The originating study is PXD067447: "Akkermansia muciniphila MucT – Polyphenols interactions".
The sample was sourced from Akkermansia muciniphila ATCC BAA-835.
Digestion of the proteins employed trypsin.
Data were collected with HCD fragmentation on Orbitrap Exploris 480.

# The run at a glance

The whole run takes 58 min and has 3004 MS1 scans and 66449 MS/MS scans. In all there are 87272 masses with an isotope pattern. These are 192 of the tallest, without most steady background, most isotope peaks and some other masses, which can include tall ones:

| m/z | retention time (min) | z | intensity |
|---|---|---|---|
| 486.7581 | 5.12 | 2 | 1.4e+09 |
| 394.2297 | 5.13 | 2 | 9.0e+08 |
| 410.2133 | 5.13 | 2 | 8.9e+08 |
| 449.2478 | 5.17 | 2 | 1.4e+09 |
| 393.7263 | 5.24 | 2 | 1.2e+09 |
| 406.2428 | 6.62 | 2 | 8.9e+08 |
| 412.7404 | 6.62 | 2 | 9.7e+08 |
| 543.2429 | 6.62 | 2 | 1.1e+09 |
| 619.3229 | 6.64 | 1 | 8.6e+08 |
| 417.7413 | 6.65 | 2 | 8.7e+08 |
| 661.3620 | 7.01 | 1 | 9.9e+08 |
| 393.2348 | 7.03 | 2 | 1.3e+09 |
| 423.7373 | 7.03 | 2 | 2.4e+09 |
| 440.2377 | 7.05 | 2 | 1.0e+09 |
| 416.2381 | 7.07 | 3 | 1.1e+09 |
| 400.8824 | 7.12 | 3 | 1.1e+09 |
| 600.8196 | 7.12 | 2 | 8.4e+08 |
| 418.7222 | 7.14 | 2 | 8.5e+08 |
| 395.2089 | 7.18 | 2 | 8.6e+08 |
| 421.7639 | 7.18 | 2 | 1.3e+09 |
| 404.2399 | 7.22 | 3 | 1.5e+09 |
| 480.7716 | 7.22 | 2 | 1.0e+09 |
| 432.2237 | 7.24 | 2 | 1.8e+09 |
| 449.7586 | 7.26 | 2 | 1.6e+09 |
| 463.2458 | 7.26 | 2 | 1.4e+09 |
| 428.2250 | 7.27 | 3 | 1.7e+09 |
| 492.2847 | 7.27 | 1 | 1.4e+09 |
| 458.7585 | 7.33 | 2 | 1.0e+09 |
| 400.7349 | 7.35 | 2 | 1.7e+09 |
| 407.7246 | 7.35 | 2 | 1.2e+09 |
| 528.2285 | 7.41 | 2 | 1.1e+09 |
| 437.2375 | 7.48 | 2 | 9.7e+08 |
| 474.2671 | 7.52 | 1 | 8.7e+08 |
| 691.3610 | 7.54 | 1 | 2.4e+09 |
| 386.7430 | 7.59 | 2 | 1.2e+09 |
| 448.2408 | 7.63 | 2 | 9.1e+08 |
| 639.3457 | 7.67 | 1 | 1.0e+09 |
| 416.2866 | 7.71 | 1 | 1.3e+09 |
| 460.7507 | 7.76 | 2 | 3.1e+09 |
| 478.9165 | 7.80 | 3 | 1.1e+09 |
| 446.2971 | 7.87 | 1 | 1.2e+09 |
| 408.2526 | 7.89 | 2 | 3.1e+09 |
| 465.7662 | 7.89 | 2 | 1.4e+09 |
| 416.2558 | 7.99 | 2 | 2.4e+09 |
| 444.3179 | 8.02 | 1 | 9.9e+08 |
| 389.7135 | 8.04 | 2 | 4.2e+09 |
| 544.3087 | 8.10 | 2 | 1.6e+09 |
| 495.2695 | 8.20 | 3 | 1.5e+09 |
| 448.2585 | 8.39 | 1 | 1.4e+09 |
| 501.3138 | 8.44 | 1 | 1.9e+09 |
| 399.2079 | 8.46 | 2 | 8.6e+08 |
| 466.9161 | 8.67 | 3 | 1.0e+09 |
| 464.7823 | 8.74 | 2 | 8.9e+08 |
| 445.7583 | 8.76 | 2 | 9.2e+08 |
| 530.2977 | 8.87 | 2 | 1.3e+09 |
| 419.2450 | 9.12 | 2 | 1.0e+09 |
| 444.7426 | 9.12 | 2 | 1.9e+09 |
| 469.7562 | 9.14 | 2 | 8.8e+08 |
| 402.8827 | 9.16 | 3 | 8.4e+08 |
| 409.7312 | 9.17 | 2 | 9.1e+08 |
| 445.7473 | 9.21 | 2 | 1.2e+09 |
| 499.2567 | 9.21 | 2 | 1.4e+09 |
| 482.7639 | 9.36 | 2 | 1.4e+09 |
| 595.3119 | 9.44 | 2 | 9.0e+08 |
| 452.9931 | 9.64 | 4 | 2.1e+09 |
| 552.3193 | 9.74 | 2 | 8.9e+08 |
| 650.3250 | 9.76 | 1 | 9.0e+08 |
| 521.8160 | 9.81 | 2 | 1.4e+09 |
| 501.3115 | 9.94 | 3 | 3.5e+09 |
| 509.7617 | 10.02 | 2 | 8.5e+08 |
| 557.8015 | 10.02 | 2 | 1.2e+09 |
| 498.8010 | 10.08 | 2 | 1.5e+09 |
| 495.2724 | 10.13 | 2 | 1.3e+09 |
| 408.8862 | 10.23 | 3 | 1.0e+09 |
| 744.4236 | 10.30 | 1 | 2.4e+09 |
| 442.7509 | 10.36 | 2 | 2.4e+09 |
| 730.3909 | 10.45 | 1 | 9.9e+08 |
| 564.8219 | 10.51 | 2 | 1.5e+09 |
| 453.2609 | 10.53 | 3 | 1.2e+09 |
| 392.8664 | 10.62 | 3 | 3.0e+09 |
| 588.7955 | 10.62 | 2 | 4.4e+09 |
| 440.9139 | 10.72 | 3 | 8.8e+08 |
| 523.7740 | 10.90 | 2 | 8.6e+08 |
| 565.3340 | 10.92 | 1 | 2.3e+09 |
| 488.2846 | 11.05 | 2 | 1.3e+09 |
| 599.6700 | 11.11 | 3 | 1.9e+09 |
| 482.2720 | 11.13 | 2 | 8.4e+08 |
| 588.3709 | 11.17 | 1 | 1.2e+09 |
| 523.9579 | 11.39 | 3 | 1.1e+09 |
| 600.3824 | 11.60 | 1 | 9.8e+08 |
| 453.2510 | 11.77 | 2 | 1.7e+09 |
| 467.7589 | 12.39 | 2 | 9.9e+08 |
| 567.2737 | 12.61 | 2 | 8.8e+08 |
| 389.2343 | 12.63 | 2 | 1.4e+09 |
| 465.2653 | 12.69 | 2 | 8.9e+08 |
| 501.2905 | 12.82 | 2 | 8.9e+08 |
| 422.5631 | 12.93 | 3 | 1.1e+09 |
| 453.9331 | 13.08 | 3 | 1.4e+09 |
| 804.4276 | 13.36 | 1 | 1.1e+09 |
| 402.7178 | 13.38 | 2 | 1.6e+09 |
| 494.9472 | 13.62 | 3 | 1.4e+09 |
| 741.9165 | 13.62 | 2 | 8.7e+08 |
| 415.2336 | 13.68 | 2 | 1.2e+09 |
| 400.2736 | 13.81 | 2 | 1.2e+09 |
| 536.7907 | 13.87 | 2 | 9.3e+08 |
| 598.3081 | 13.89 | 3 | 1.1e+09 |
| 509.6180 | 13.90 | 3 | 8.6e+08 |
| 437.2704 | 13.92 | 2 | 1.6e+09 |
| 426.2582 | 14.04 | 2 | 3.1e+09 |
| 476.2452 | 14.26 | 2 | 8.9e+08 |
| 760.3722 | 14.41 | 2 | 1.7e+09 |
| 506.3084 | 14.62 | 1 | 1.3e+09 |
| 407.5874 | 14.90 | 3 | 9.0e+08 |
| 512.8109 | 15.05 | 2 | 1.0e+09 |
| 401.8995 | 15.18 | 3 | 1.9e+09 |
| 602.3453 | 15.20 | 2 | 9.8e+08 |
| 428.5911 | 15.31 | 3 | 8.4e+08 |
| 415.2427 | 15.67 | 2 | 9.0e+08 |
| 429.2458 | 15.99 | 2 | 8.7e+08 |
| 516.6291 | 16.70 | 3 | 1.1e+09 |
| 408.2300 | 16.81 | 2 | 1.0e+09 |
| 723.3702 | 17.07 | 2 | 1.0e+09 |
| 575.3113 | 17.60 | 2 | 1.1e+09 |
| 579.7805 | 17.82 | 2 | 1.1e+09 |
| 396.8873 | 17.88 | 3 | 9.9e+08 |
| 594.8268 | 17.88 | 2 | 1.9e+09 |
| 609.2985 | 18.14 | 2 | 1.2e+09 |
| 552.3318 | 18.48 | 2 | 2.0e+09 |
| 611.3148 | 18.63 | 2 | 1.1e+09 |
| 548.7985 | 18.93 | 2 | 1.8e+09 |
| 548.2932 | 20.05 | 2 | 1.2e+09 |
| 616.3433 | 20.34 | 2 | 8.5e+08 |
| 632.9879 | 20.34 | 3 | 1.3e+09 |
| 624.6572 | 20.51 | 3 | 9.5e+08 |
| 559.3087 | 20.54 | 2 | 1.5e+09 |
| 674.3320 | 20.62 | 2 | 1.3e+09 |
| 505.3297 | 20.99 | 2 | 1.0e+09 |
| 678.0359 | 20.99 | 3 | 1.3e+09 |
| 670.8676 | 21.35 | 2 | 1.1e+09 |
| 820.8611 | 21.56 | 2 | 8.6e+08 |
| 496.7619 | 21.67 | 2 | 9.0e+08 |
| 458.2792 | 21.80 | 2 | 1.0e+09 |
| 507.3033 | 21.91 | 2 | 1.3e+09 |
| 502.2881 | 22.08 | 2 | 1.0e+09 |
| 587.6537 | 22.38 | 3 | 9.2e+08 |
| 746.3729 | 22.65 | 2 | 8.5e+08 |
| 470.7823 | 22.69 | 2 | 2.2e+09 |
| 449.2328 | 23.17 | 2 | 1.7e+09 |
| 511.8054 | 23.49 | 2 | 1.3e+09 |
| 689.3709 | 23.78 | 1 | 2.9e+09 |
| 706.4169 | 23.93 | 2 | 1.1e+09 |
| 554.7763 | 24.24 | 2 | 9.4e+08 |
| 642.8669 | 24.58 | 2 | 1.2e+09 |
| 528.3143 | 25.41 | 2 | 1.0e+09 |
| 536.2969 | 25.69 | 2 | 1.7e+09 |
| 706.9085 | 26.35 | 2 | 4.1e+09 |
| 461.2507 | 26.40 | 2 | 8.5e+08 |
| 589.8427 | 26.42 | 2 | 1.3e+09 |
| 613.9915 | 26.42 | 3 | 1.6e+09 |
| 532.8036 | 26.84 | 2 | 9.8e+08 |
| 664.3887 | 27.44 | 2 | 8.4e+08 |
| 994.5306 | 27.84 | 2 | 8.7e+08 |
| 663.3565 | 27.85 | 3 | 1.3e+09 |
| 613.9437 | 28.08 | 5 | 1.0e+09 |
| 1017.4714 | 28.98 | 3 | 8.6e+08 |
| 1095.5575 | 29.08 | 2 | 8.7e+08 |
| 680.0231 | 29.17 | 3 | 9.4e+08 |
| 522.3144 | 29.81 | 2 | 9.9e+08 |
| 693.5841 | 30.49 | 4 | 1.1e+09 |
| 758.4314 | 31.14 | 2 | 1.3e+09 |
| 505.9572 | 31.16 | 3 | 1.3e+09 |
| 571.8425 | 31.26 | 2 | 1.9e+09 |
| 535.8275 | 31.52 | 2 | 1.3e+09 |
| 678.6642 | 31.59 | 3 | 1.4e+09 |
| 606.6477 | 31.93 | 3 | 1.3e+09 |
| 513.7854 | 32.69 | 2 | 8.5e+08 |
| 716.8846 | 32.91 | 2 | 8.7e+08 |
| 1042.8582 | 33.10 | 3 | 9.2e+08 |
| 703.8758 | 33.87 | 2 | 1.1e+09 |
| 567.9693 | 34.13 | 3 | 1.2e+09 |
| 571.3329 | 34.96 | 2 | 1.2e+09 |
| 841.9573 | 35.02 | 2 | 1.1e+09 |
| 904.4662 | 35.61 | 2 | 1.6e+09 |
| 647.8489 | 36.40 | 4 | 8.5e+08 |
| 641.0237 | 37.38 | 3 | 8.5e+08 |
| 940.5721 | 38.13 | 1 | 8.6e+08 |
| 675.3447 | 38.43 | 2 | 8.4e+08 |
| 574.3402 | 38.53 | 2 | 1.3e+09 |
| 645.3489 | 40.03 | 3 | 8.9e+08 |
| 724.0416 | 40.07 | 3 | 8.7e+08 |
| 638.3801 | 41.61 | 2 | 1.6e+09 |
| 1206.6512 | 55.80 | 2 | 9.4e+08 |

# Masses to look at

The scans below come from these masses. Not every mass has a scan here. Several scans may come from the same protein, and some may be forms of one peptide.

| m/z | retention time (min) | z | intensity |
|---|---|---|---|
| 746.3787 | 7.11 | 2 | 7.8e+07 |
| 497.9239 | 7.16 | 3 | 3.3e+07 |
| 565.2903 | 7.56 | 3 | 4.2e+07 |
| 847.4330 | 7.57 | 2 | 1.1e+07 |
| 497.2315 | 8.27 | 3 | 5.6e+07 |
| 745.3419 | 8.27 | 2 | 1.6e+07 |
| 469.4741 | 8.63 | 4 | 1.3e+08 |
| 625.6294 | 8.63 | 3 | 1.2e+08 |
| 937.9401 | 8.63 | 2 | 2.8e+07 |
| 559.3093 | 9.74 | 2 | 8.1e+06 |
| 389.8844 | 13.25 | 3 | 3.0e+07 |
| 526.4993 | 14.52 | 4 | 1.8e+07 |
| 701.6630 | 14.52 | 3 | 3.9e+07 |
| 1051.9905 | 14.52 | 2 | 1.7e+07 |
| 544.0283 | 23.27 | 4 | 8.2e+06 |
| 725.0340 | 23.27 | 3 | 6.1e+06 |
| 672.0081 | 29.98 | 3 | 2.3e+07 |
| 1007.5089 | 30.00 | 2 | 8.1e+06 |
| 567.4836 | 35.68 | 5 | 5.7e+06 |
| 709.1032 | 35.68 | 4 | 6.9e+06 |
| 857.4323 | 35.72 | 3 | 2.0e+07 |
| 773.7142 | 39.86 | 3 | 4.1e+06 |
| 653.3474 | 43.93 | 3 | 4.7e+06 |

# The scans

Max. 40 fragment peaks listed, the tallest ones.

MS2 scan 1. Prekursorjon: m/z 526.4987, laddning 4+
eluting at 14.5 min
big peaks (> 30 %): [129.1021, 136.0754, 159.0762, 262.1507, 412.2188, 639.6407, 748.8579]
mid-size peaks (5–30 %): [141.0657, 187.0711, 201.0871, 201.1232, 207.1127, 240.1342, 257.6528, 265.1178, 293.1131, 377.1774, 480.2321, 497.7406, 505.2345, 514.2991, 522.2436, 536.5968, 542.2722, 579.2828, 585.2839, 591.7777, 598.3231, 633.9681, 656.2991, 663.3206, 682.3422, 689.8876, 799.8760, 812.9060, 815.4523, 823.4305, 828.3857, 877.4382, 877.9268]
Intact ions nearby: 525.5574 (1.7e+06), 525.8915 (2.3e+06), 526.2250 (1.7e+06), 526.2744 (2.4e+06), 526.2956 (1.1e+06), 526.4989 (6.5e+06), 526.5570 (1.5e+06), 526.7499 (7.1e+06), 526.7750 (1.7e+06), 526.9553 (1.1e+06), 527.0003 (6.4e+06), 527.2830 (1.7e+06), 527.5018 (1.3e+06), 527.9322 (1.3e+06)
Annotated peaks:
262.1507	y2 +SR
377.1774	y3 +D
505.2345	y4 +Q
591.7777	y10^2
656.2991	y11^2 +E
748.8579	y13^2 +GK
812.9060	y14^2 +K
542.2722	y14^3
585.2839	y15^3 +E
639.6407	y16^3 +Y
663.3206	y17^3 +A
497.7406	y17^4
187.0711	b2 +DA
799.8760	b14^2
159.0762	a2
522.2436	precursor-NH3^4
265.1178	internal-YE-CO
293.1131	internal-YE
136.0754	immonium Y
Match: DAYEKGKETARDAYQDSR (secure, 99%)

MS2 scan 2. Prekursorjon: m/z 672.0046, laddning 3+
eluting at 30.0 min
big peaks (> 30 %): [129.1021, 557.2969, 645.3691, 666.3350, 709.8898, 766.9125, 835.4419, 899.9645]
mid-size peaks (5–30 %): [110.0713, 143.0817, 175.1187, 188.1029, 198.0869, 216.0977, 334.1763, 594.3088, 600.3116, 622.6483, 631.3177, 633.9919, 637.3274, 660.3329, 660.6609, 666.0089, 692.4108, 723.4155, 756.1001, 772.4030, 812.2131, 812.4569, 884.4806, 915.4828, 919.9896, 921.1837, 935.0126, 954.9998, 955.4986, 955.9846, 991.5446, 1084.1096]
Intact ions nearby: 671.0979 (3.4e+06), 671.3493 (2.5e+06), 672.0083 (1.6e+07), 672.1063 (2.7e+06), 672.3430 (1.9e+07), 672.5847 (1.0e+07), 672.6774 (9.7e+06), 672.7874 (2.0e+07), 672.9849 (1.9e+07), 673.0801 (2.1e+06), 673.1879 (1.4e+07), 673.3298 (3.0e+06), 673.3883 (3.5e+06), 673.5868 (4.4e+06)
Annotated peaks:
175.1187	y1 +R
692.4108	y5
645.3691	y11^2
709.8898	y12^2 +E
766.9125	y13^2 +N
835.4419	y14^2 +H
557.2969	y14^3
899.9645	y15^2 +E
600.3116	y15^3
633.9919	y16^3 +T
216.0977	b2 +NT
198.0869	b2-H2O
188.1029	a2
666.0089	precursor-H2O^3
666.3350	precursor-NH3^3
143.0817	internal-AA
110.0713	immonium H
Match: NTEHNEAAALRDYLLQR (probable, 90%)

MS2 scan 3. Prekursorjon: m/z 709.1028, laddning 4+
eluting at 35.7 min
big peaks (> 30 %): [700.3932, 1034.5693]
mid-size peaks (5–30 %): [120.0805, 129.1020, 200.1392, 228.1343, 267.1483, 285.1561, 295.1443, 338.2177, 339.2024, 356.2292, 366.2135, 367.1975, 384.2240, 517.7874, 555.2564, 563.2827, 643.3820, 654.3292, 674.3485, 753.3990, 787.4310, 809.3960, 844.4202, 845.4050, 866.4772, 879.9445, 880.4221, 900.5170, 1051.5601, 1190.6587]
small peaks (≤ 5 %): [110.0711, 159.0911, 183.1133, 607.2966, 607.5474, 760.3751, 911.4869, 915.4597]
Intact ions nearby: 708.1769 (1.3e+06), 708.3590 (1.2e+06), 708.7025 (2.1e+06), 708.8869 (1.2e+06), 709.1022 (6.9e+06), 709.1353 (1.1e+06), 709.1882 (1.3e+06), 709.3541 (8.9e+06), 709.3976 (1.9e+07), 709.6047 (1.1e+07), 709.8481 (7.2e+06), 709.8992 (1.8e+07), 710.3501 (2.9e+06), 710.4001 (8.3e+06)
Annotated peaks:
760.3751	y13^2
844.4202	y15^2 +PA
563.2827	y15^3
879.9445	y16^2 +A
915.4597	y17^2 +A
809.3960	y22^3
607.2966	y22^4
295.1443	b2 +FF
129.1020	y1-H2O
200.1392	y2-H2O
267.1483	a2
110.0711	immonium H
120.0805	immonium F
159.0911	immonium W
607.5474	y22^4+i
Match: FFLPPSEWAAPAWELRGDEAHHAAK (probable, 90%)
Likely co-fragmented peptide: QVGVPAIVVYMNK (2+, m/z 709.40): b2 228.1343, b3 285.1561, b4 384.2240, y4 555.2564, y5 654.3292, y6 753.3990, y7 866.4772, y9 1034.5693, y11 1190.6587

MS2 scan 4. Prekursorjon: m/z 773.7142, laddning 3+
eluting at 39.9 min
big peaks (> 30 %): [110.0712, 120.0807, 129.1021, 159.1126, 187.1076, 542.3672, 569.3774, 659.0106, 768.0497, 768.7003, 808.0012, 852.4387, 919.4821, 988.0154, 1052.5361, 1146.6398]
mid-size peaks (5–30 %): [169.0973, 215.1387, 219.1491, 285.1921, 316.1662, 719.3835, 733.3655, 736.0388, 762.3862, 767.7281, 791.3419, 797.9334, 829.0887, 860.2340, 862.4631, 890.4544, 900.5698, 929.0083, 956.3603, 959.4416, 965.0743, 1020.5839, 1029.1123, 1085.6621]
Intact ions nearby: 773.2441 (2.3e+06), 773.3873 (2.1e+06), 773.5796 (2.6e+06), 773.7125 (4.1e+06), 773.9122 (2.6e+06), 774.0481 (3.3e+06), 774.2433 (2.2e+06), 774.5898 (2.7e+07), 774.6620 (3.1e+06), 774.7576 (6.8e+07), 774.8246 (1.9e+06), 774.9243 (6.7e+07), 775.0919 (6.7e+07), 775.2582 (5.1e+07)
Relative to scan 2, the neutral mass is about 305.13 Da heavier. Shifted by that mass, divided by the ion's charge: scan 2's y12^2 to 862.4631 (y15^2 here), y13^2 to 919.4821 (y16^2 here), y14^2 to 988.0154 (y17^2 here), y14^3 to 659.0106 (y17^3 here), y15^2 to 1052.5361 (y18^2 here).
Annotated peaks:
862.4631	y15^2
919.4821	y16^2 +N
988.0154	y17^2 +H
659.0106	y17^3
1052.5361	y18^2 +E
768.0497	precursor-NH3^3
110.0712	immonium H
120.0807	immonium F
Match: NTEHNEAAALRDYLLQRFAS (probable, 90%)

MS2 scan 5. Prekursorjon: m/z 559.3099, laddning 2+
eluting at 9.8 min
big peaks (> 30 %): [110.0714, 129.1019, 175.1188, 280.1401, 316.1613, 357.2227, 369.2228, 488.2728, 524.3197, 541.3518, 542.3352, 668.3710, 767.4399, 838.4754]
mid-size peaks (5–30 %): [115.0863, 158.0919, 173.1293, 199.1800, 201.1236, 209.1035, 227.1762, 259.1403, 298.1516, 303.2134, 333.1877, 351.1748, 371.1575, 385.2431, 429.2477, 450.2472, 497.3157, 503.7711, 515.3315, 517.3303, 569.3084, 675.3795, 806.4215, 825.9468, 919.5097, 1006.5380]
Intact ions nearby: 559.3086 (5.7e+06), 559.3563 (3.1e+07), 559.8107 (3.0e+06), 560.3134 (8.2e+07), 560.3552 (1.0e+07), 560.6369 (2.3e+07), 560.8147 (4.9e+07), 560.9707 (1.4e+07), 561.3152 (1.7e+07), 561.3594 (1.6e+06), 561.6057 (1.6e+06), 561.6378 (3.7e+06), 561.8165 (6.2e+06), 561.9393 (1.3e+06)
Annotated peaks:
175.1188	y1 +R
369.2228	y3 +PP
569.3084	y5 +AE
668.3710	y6 +V
767.4399	y7 +V
838.4754	y8 +A
488.2728	y9^2 +H
280.1401	b3 +AAH
351.1748	b4 +A
450.2472	b5 +V
158.0919	y1-NH3
115.0863	a2
209.1035	internal-AH
110.0714	immonium H
Match: AAHAVVAEPPR (secure, 99%)

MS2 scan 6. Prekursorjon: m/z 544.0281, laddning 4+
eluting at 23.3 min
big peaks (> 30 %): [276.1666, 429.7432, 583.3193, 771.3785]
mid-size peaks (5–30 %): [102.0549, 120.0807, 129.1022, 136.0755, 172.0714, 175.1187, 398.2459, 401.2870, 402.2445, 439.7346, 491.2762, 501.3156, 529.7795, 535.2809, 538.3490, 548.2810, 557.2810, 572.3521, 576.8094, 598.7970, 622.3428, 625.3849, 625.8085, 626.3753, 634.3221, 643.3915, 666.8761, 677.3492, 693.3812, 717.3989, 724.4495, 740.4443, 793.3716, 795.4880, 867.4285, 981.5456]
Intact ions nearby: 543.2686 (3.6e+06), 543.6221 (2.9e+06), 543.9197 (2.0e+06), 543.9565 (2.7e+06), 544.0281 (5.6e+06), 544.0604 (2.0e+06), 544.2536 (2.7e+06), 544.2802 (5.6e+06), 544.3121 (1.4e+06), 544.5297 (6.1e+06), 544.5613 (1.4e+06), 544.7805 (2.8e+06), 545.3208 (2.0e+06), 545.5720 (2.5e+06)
Annotated peaks:
175.1187	y1 +R
401.2870	y3 +LL
538.3490	y4 +H
625.3849	y5 +S
724.4495	y6 +V
795.4880	y7 +A
398.2459	y7^2
981.5456	y9 +GE
491.2762	y9^2
576.8094	y11^2 +GN
634.3221	y12^2 +D
129.1022	b2^2 +KK
535.2809	b4 +YD
793.3716	b6 +EE
625.8085	y12-NH3^2
402.2445	b3-H2O
102.0549	immonium E
136.0755	immonium Y
Match: KKYDEELDGNGEAVSHLLR (secure, 99%)

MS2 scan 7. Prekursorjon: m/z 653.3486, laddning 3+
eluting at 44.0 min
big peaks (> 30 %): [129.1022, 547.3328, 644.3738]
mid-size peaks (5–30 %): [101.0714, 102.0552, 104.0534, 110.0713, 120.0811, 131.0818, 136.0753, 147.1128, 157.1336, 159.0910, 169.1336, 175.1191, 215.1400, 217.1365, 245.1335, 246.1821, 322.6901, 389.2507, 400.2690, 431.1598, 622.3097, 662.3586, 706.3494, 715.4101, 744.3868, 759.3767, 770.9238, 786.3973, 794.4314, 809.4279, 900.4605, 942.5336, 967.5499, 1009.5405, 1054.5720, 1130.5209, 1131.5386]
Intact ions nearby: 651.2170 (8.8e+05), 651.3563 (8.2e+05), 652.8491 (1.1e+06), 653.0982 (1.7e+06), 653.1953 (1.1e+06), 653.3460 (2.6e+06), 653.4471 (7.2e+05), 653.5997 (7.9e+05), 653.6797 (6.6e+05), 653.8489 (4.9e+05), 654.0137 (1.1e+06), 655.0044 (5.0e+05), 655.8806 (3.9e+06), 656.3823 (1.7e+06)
Annotated peaks:
175.1191	y1 +R
644.3738	y6
322.6901	y6^2
715.4101	y7 +A
942.5336	y9 +NI
1130.5209	b9
622.3097	b10^2 +I
706.3494	b12^2 +AP
131.0818	a2
431.1598	internal-WDE
102.0552	immonium E
159.0910	immonium W
Match: ASWDEWLKNIAPSTALR (probable, 90%)

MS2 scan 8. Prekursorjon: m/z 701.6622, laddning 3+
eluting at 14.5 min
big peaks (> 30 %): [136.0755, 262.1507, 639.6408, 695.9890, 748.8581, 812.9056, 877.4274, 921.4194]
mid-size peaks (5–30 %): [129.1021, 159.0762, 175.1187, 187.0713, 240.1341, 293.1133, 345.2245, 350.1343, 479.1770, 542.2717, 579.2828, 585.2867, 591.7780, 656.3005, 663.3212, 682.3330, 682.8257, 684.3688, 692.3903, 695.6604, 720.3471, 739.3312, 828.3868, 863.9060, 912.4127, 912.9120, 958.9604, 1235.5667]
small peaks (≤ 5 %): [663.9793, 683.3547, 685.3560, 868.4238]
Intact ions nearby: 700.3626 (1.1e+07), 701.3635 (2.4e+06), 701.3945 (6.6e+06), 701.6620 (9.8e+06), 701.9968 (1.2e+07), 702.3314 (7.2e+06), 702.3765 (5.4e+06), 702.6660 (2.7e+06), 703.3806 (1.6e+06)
Same neutral mass as scan 1, in a different charge state and at about the same time. The peaks in common include that scan's y2, y10^2, y11^2, y13^2, y14^2, y15^3, y16^3 and y17^3.
Annotated peaks:
175.1187	y1 +R
262.1507	y2 +S
739.3312	y6
591.7780	y10^2
656.3005	y11^2 +E
720.3471	y12^2 +K
748.8581	y13^2 +G
812.9056	y14^2 +K
877.4274	y15^2 +E
585.2867	y15^3
958.9604	y16^2 +Y
639.6408	y16^3
663.3212	y17^3 +A
187.0713	b2 +DA
350.1343	b3 +Y
479.1770	b4 +E
682.8257	b12^2
863.9060	b15^2 +AYQ
868.4238	y15-H2O^2
912.4127	b16-H2O^2
912.9120	b16-NH3^2
159.0762	a2
695.6604	precursor-H2O^3
695.9890	precursor-NH3^3
293.1133	internal-YE
136.0755	immonium Y
Match: DAYEKGKETARDAYQDSR (secure, 99%)

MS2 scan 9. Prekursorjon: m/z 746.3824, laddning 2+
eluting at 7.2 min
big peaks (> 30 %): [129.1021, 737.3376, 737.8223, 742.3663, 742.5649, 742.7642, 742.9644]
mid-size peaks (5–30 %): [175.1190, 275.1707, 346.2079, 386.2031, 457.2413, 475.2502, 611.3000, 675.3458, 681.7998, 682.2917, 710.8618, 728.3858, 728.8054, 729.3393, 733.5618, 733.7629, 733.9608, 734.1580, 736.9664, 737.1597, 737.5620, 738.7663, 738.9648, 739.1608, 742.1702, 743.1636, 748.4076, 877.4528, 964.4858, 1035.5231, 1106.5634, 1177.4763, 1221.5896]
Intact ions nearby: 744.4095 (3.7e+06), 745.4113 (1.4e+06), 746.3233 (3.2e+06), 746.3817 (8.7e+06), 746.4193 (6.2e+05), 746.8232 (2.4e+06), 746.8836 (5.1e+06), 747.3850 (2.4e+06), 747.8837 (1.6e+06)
Annotated peaks:
175.1190	y1 +R
748.4076	y6
877.4528	y7 +E
964.4858	y8 +S
1035.5231	y9 +A
1106.5634	y10 +A
1221.5896	y11 +D
611.3000	y11^2
675.3458	y12^2 +K
710.8618	y13^2 +A
386.2031	b4
457.2413	b5 +A
Match: AAKDAASEKMKEGR (secure, 99%)

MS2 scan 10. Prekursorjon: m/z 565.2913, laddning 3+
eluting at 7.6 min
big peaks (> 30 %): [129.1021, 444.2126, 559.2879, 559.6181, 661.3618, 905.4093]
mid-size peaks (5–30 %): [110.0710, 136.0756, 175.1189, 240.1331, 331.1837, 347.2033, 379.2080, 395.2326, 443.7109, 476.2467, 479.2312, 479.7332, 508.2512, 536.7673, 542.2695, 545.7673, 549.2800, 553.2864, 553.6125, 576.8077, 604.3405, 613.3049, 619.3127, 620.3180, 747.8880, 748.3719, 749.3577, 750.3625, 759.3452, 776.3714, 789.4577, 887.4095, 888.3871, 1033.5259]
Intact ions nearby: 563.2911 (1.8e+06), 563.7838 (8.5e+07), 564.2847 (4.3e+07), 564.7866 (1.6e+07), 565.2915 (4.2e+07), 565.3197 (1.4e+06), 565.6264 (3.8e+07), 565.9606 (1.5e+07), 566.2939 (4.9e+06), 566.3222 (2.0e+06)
Annotated peaks:
175.1189	y1 +R
347.2033	y3 +TA
476.2467	y4 +E
604.3405	y5 +K
661.3618	y6 +G
331.1837	y6^2
789.4577	y7 +K
395.2326	y7^2
576.8077	y10^2 +AYE
747.8880	y13^2 +ARD
542.2695	b5
613.3049	b6 +A
776.3714	b7 +Y
905.4093	b8 +E
545.7673	b10^2 +KG
759.3452	b7-NH3
888.3871	b8-NH3
508.2512	b9-H2O^2
536.7673	b10-H2O^2
748.3719	a7
559.2879	precursor-H2O^3
559.6181	precursor-NH3^3
136.0756	immonium Y
Match: QAARDAYEKGKETAR (secure, 99%)

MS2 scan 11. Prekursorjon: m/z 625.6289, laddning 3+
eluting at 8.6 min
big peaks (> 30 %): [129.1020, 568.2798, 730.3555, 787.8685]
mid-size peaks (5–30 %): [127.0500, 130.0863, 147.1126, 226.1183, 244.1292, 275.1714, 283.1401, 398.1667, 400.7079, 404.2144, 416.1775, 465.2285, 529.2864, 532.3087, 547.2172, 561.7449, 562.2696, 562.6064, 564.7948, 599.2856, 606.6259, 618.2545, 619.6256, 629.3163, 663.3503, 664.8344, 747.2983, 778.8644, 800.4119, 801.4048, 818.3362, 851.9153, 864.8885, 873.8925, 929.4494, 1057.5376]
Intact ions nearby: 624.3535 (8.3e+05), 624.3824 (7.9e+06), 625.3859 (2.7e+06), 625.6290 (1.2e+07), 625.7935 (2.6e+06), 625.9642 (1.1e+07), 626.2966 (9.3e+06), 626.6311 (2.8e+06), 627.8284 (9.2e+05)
Annotated peaks:
147.1126	y1 +K
275.1714	y3 +GA
404.2144	y4 +E
532.3087	y5 +K
663.3503	y6 +M
800.4119	y7 +H
400.7079	y7^2
929.4494	y8 +E
465.2285	y8^2
1057.5376	y9 +K
564.7948	y10^2 +A
629.3163	y11^2 +E
664.8344	y12^2 +A
730.3555	y13^2 +M
787.8685	y14^2 +D
851.9153	y15^2 +K
568.2798	y15^3
606.6259	y16^3 +D
416.1775	b4
547.2172	b5 +M
618.2545	b6 +A
747.2983	b7 +E
818.3362	b8 +A
864.8885	b16^2
129.1020	y1-H2O
130.0863	y1-NH3
778.8644	y14-H2O^2
283.1401	b3-H2O
398.1667	b4-H2O
619.6256	precursor-H2O^3
244.1292	internal-DK
Match: GDKDMAEAKEHMKEGAK (secure, 99%)

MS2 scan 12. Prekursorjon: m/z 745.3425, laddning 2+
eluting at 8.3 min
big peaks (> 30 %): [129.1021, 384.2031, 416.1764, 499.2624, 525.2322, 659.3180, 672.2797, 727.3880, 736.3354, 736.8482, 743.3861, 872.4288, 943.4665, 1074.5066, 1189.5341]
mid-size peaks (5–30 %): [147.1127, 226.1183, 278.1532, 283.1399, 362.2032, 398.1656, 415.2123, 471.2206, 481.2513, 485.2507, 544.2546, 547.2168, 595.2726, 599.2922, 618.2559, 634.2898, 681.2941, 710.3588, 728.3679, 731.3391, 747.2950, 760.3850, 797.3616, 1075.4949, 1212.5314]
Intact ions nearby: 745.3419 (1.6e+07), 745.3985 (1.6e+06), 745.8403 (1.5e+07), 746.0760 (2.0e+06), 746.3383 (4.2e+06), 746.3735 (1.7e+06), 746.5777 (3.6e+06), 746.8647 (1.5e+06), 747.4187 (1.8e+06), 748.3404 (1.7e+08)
Compared with scan 11, this peptide measures about 385.19 Da lighter. Recurring here: scan 11's b4, b5, b6, b7 and y1. Moved by the same mass, divided by the ion's charge: scan 11's y6 to 278.1532 (y2 here), y7 to 415.2123 (y3 here), y8 to 544.2546 (y4 here), y14^2 to 595.2726 (y10^2 here), y15^2 to 659.3180 (y11^2 here).
Annotated peaks:
147.1127	y1 +K
278.1532	y2 +M
415.2123	y3 +H
544.2546	y4 +E
743.3861	y6 +AK
872.4288	y7 +E
943.4665	y8 +A
1074.5066	y9 +M
1189.5341	y10 +D
595.2726	y10^2
659.3180	y11^2 +K
416.1764	b4
547.2168	b5 +M
618.2559	b6 +A
747.2950	b7 +E
1212.5314	b11
129.1021	y1-H2O
283.1399	b3-H2O
398.1656	b4-H2O
736.3354	precursor-H2O^2
Match: GDKDMAEAKEHMK (secure, 99%)

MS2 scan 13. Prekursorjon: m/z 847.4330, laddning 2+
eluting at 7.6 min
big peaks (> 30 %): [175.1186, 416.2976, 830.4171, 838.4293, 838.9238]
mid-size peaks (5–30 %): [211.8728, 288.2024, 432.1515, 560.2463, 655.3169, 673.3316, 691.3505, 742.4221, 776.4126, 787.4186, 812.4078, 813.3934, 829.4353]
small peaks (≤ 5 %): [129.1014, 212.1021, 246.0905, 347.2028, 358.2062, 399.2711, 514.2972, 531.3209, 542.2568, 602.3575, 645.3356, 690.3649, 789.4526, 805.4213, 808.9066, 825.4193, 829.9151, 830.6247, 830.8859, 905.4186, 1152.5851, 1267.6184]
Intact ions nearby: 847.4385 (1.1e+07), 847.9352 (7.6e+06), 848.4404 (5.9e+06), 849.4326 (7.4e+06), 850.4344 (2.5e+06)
Same neutral mass as scan 10, in a different charge state and at about the same time. Shared peaks include scan 10's b8, y1, y3 and y7.
Annotated peaks:
175.1186	y1 +R
347.2028	y3 +TA
789.4526	y7
1152.5851	y10 +AYE
1267.6184	y11 +D
905.4186	b8
838.4293	precursor-H2O^2
838.9238	precursor-NH3^2
Match: QAARDAYEKGKETAR (probable, 90%)

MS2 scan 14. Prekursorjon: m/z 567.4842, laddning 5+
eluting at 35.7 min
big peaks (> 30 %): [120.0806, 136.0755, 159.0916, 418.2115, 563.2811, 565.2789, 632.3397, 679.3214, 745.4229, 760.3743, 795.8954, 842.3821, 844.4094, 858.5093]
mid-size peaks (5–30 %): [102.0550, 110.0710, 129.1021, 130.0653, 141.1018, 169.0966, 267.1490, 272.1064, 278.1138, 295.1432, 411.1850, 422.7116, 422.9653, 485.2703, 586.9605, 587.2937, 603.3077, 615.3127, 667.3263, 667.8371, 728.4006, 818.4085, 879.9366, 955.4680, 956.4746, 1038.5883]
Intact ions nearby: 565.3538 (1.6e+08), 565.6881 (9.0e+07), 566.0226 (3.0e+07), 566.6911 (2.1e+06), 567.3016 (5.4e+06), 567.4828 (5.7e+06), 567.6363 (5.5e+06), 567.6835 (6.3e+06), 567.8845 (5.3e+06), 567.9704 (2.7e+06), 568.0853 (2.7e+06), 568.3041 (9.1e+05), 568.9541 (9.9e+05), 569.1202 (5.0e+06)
Same neutral mass as scan 3, at another charge and at about the same time. Shared peaks include scan 3's b2, y13^2, y15^2, y15^3 and y16^2.
Annotated peaks:
667.3263	y12^2
760.3743	y13^2 +W
795.8954	y14^2 +A
844.4094	y15^2 +P
563.2811	y15^3
879.9366	y16^2 +A
586.9605	y16^3
295.1432	b2 +FF
818.4085	b7
129.1021	y1-H2O
267.1490	a2
141.1018	internal-AP-CO
169.0966	internal-AP
411.1850	internal-PPSE
102.0550	immonium E
110.0710	immonium H
120.0806	immonium F
159.0916	immonium W
587.2937	y16^3+i
Match: FFLPPSEWAAPAWELRGDEAHHAAK (probable, 90%)

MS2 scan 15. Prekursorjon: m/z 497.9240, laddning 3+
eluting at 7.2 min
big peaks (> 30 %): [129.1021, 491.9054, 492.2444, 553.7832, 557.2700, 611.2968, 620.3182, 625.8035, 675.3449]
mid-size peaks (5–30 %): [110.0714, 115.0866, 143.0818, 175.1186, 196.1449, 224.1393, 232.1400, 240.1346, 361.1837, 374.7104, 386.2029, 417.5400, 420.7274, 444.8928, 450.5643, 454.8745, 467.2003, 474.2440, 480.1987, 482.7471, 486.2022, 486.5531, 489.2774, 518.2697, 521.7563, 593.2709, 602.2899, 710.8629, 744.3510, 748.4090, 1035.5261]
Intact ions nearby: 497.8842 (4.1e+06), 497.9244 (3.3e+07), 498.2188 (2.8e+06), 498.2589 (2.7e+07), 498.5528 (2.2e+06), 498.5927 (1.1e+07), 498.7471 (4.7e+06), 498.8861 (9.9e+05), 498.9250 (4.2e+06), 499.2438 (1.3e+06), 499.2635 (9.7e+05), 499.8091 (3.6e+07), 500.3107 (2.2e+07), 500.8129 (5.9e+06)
Same neutral mass as scan 9, at another charge and at about the same time. The peaks in common include that scan's b4, y1, y6, y9, y11^2, y12^2 and y13^2.
Annotated peaks:
175.1186	y1 +R
232.1400	y2 +G
361.1837	y3 +E
489.2774	y4 +K
620.3182	y5 +M
748.4090	y6 +K
374.7104	y6^2
482.7471	y8^2 +SE
1035.5261	y9 +A
518.2697	y9^2
553.7832	y10^2 +A
611.2968	y11^2 +D
675.3449	y12^2 +K
450.5643	y12^3
710.8629	y13^2 +A
474.2440	y13^3
143.0818	b2 +AA
386.2029	b4 +KD
744.3510	b8
602.2899	y11-H2O^2
115.0866	a2
492.2444	precursor-NH3^3
Match: AAKDAASEKMKEGR (secure, 99%)

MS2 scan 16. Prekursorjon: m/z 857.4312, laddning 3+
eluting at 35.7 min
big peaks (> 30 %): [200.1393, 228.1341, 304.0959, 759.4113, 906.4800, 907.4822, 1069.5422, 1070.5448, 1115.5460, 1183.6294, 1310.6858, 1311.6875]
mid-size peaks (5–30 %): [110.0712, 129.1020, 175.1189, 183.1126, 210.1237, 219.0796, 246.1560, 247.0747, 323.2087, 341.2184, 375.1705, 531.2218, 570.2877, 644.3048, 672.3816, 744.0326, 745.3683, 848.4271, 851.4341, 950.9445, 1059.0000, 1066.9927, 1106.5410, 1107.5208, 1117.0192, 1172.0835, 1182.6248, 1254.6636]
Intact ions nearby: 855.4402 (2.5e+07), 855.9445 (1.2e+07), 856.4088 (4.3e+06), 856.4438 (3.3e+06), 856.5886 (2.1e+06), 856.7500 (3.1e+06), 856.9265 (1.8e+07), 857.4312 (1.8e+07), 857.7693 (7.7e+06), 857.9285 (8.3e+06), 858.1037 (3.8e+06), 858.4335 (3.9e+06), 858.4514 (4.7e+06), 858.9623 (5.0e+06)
Annotated peaks: -
Match: unidentified
Several fragments fit a peptide of similar m/z: DMGVGALYFSQQAVAR (2+, m/z 856.93): y1 175.1189, y2 246.1560, b2 247.0747, b3 304.0959, b6 531.2218, b7 644.3048, y6 672.3816, y7 759.4113, y8 906.4800, y9 1069.5422, y10 1182.6248, y12 1310.6858

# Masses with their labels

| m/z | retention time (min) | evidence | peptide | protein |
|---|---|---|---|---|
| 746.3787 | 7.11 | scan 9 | AAKDAASEKMKEGR | Late embryogenesis abundant protein (B2UQI0) |
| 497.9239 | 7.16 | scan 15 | AAKDAASEKMKEGR | Late embryogenesis abundant protein (B2UQI0) |
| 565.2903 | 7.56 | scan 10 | QAARDAYEKGKETAR | Late embryogenesis abundant protein (B2UQI0) |
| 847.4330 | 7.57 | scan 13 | QAARDAYEKGKETAR | Late embryogenesis abundant protein (B2UQI0) |
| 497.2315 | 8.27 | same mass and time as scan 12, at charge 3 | GDKDMAEAKEHMK | Late embryogenesis abundant protein (B2UQI0) |
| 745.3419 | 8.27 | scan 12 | GDKDMAEAKEHMK | Late embryogenesis abundant protein (B2UQI0) |
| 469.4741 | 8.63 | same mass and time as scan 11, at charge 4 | GDKDMAEAKEHMKEGAK | Late embryogenesis abundant protein (B2UQI0) |
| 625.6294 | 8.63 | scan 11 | GDKDMAEAKEHMKEGAK | Late embryogenesis abundant protein (B2UQI0) |
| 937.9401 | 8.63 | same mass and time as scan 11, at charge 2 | GDKDMAEAKEHMKEGAK | Late embryogenesis abundant protein (B2UQI0) |
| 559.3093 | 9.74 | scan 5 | AAHAVVAEPPR | Ribosomal RNA small subunit methyltransferase E (B2UL10) |
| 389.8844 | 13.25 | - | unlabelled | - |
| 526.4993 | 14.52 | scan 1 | DAYEKGKETARDAYQDSR | Late embryogenesis abundant protein (B2UQI0) |
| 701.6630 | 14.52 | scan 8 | DAYEKGKETARDAYQDSR | Late embryogenesis abundant protein (B2UQI0) |
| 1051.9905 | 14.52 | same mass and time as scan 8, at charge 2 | DAYEKGKETARDAYQDSR | Late embryogenesis abundant protein (B2UQI0) |
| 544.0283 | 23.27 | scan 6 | KKYDEELDGNGEAVSHLLR | DUF488 domain-containing protein (B2ULP0) |
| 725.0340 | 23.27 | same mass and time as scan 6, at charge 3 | KKYDEELDGNGEAVSHLLR | DUF488 domain-containing protein (B2ULP0) |
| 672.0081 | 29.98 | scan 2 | NTEHNEAAALRDYLLQR | DUF488 domain-containing protein (B2ULP0) |
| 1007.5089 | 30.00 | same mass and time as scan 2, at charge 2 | NTEHNEAAALRDYLLQR | DUF488 domain-containing protein (B2ULP0) |
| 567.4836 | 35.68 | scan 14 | FFLPPSEWAAPAWELRGDEAHHAAK | Ribosomal RNA small subunit methyltransferase E (B2UL10) |
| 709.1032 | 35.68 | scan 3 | FFLPPSEWAAPAWELRGDEAHHAAK | Ribosomal RNA small subunit methyltransferase E (B2UL10) |
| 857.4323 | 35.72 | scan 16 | unlabelled | - |
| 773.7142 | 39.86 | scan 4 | NTEHNEAAALRDYLLQRFAS | DUF488 domain-containing protein (B2ULP0) |
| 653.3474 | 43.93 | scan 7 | ASWDEWLKNIAPSTALR | DUF488 domain-containing protein (B2ULP0) |

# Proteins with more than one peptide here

- Scans 1, 8, 9, 10, 11, 12, 13 and 15: 5 peptides of Late embryogenesis abundant protein (Amuc_0882, B2UQI0). These scans cover residues 33-85 of its 109 residues.
- Scans 2, 4, 6 and 7: 4 peptides of DUF488 domain-containing protein (Amuc_0089, B2ULP0). These scans cover residues 35-51, 66-84 and 99-118 of its 118 residues.
- Scans 3, 5 and 14: 2 peptides of Ribosomal RNA small subunit methyltransferase E (Amuc_1461, B2UL10). These scans cover residues 4-28 and 47-57 of its 245 residues.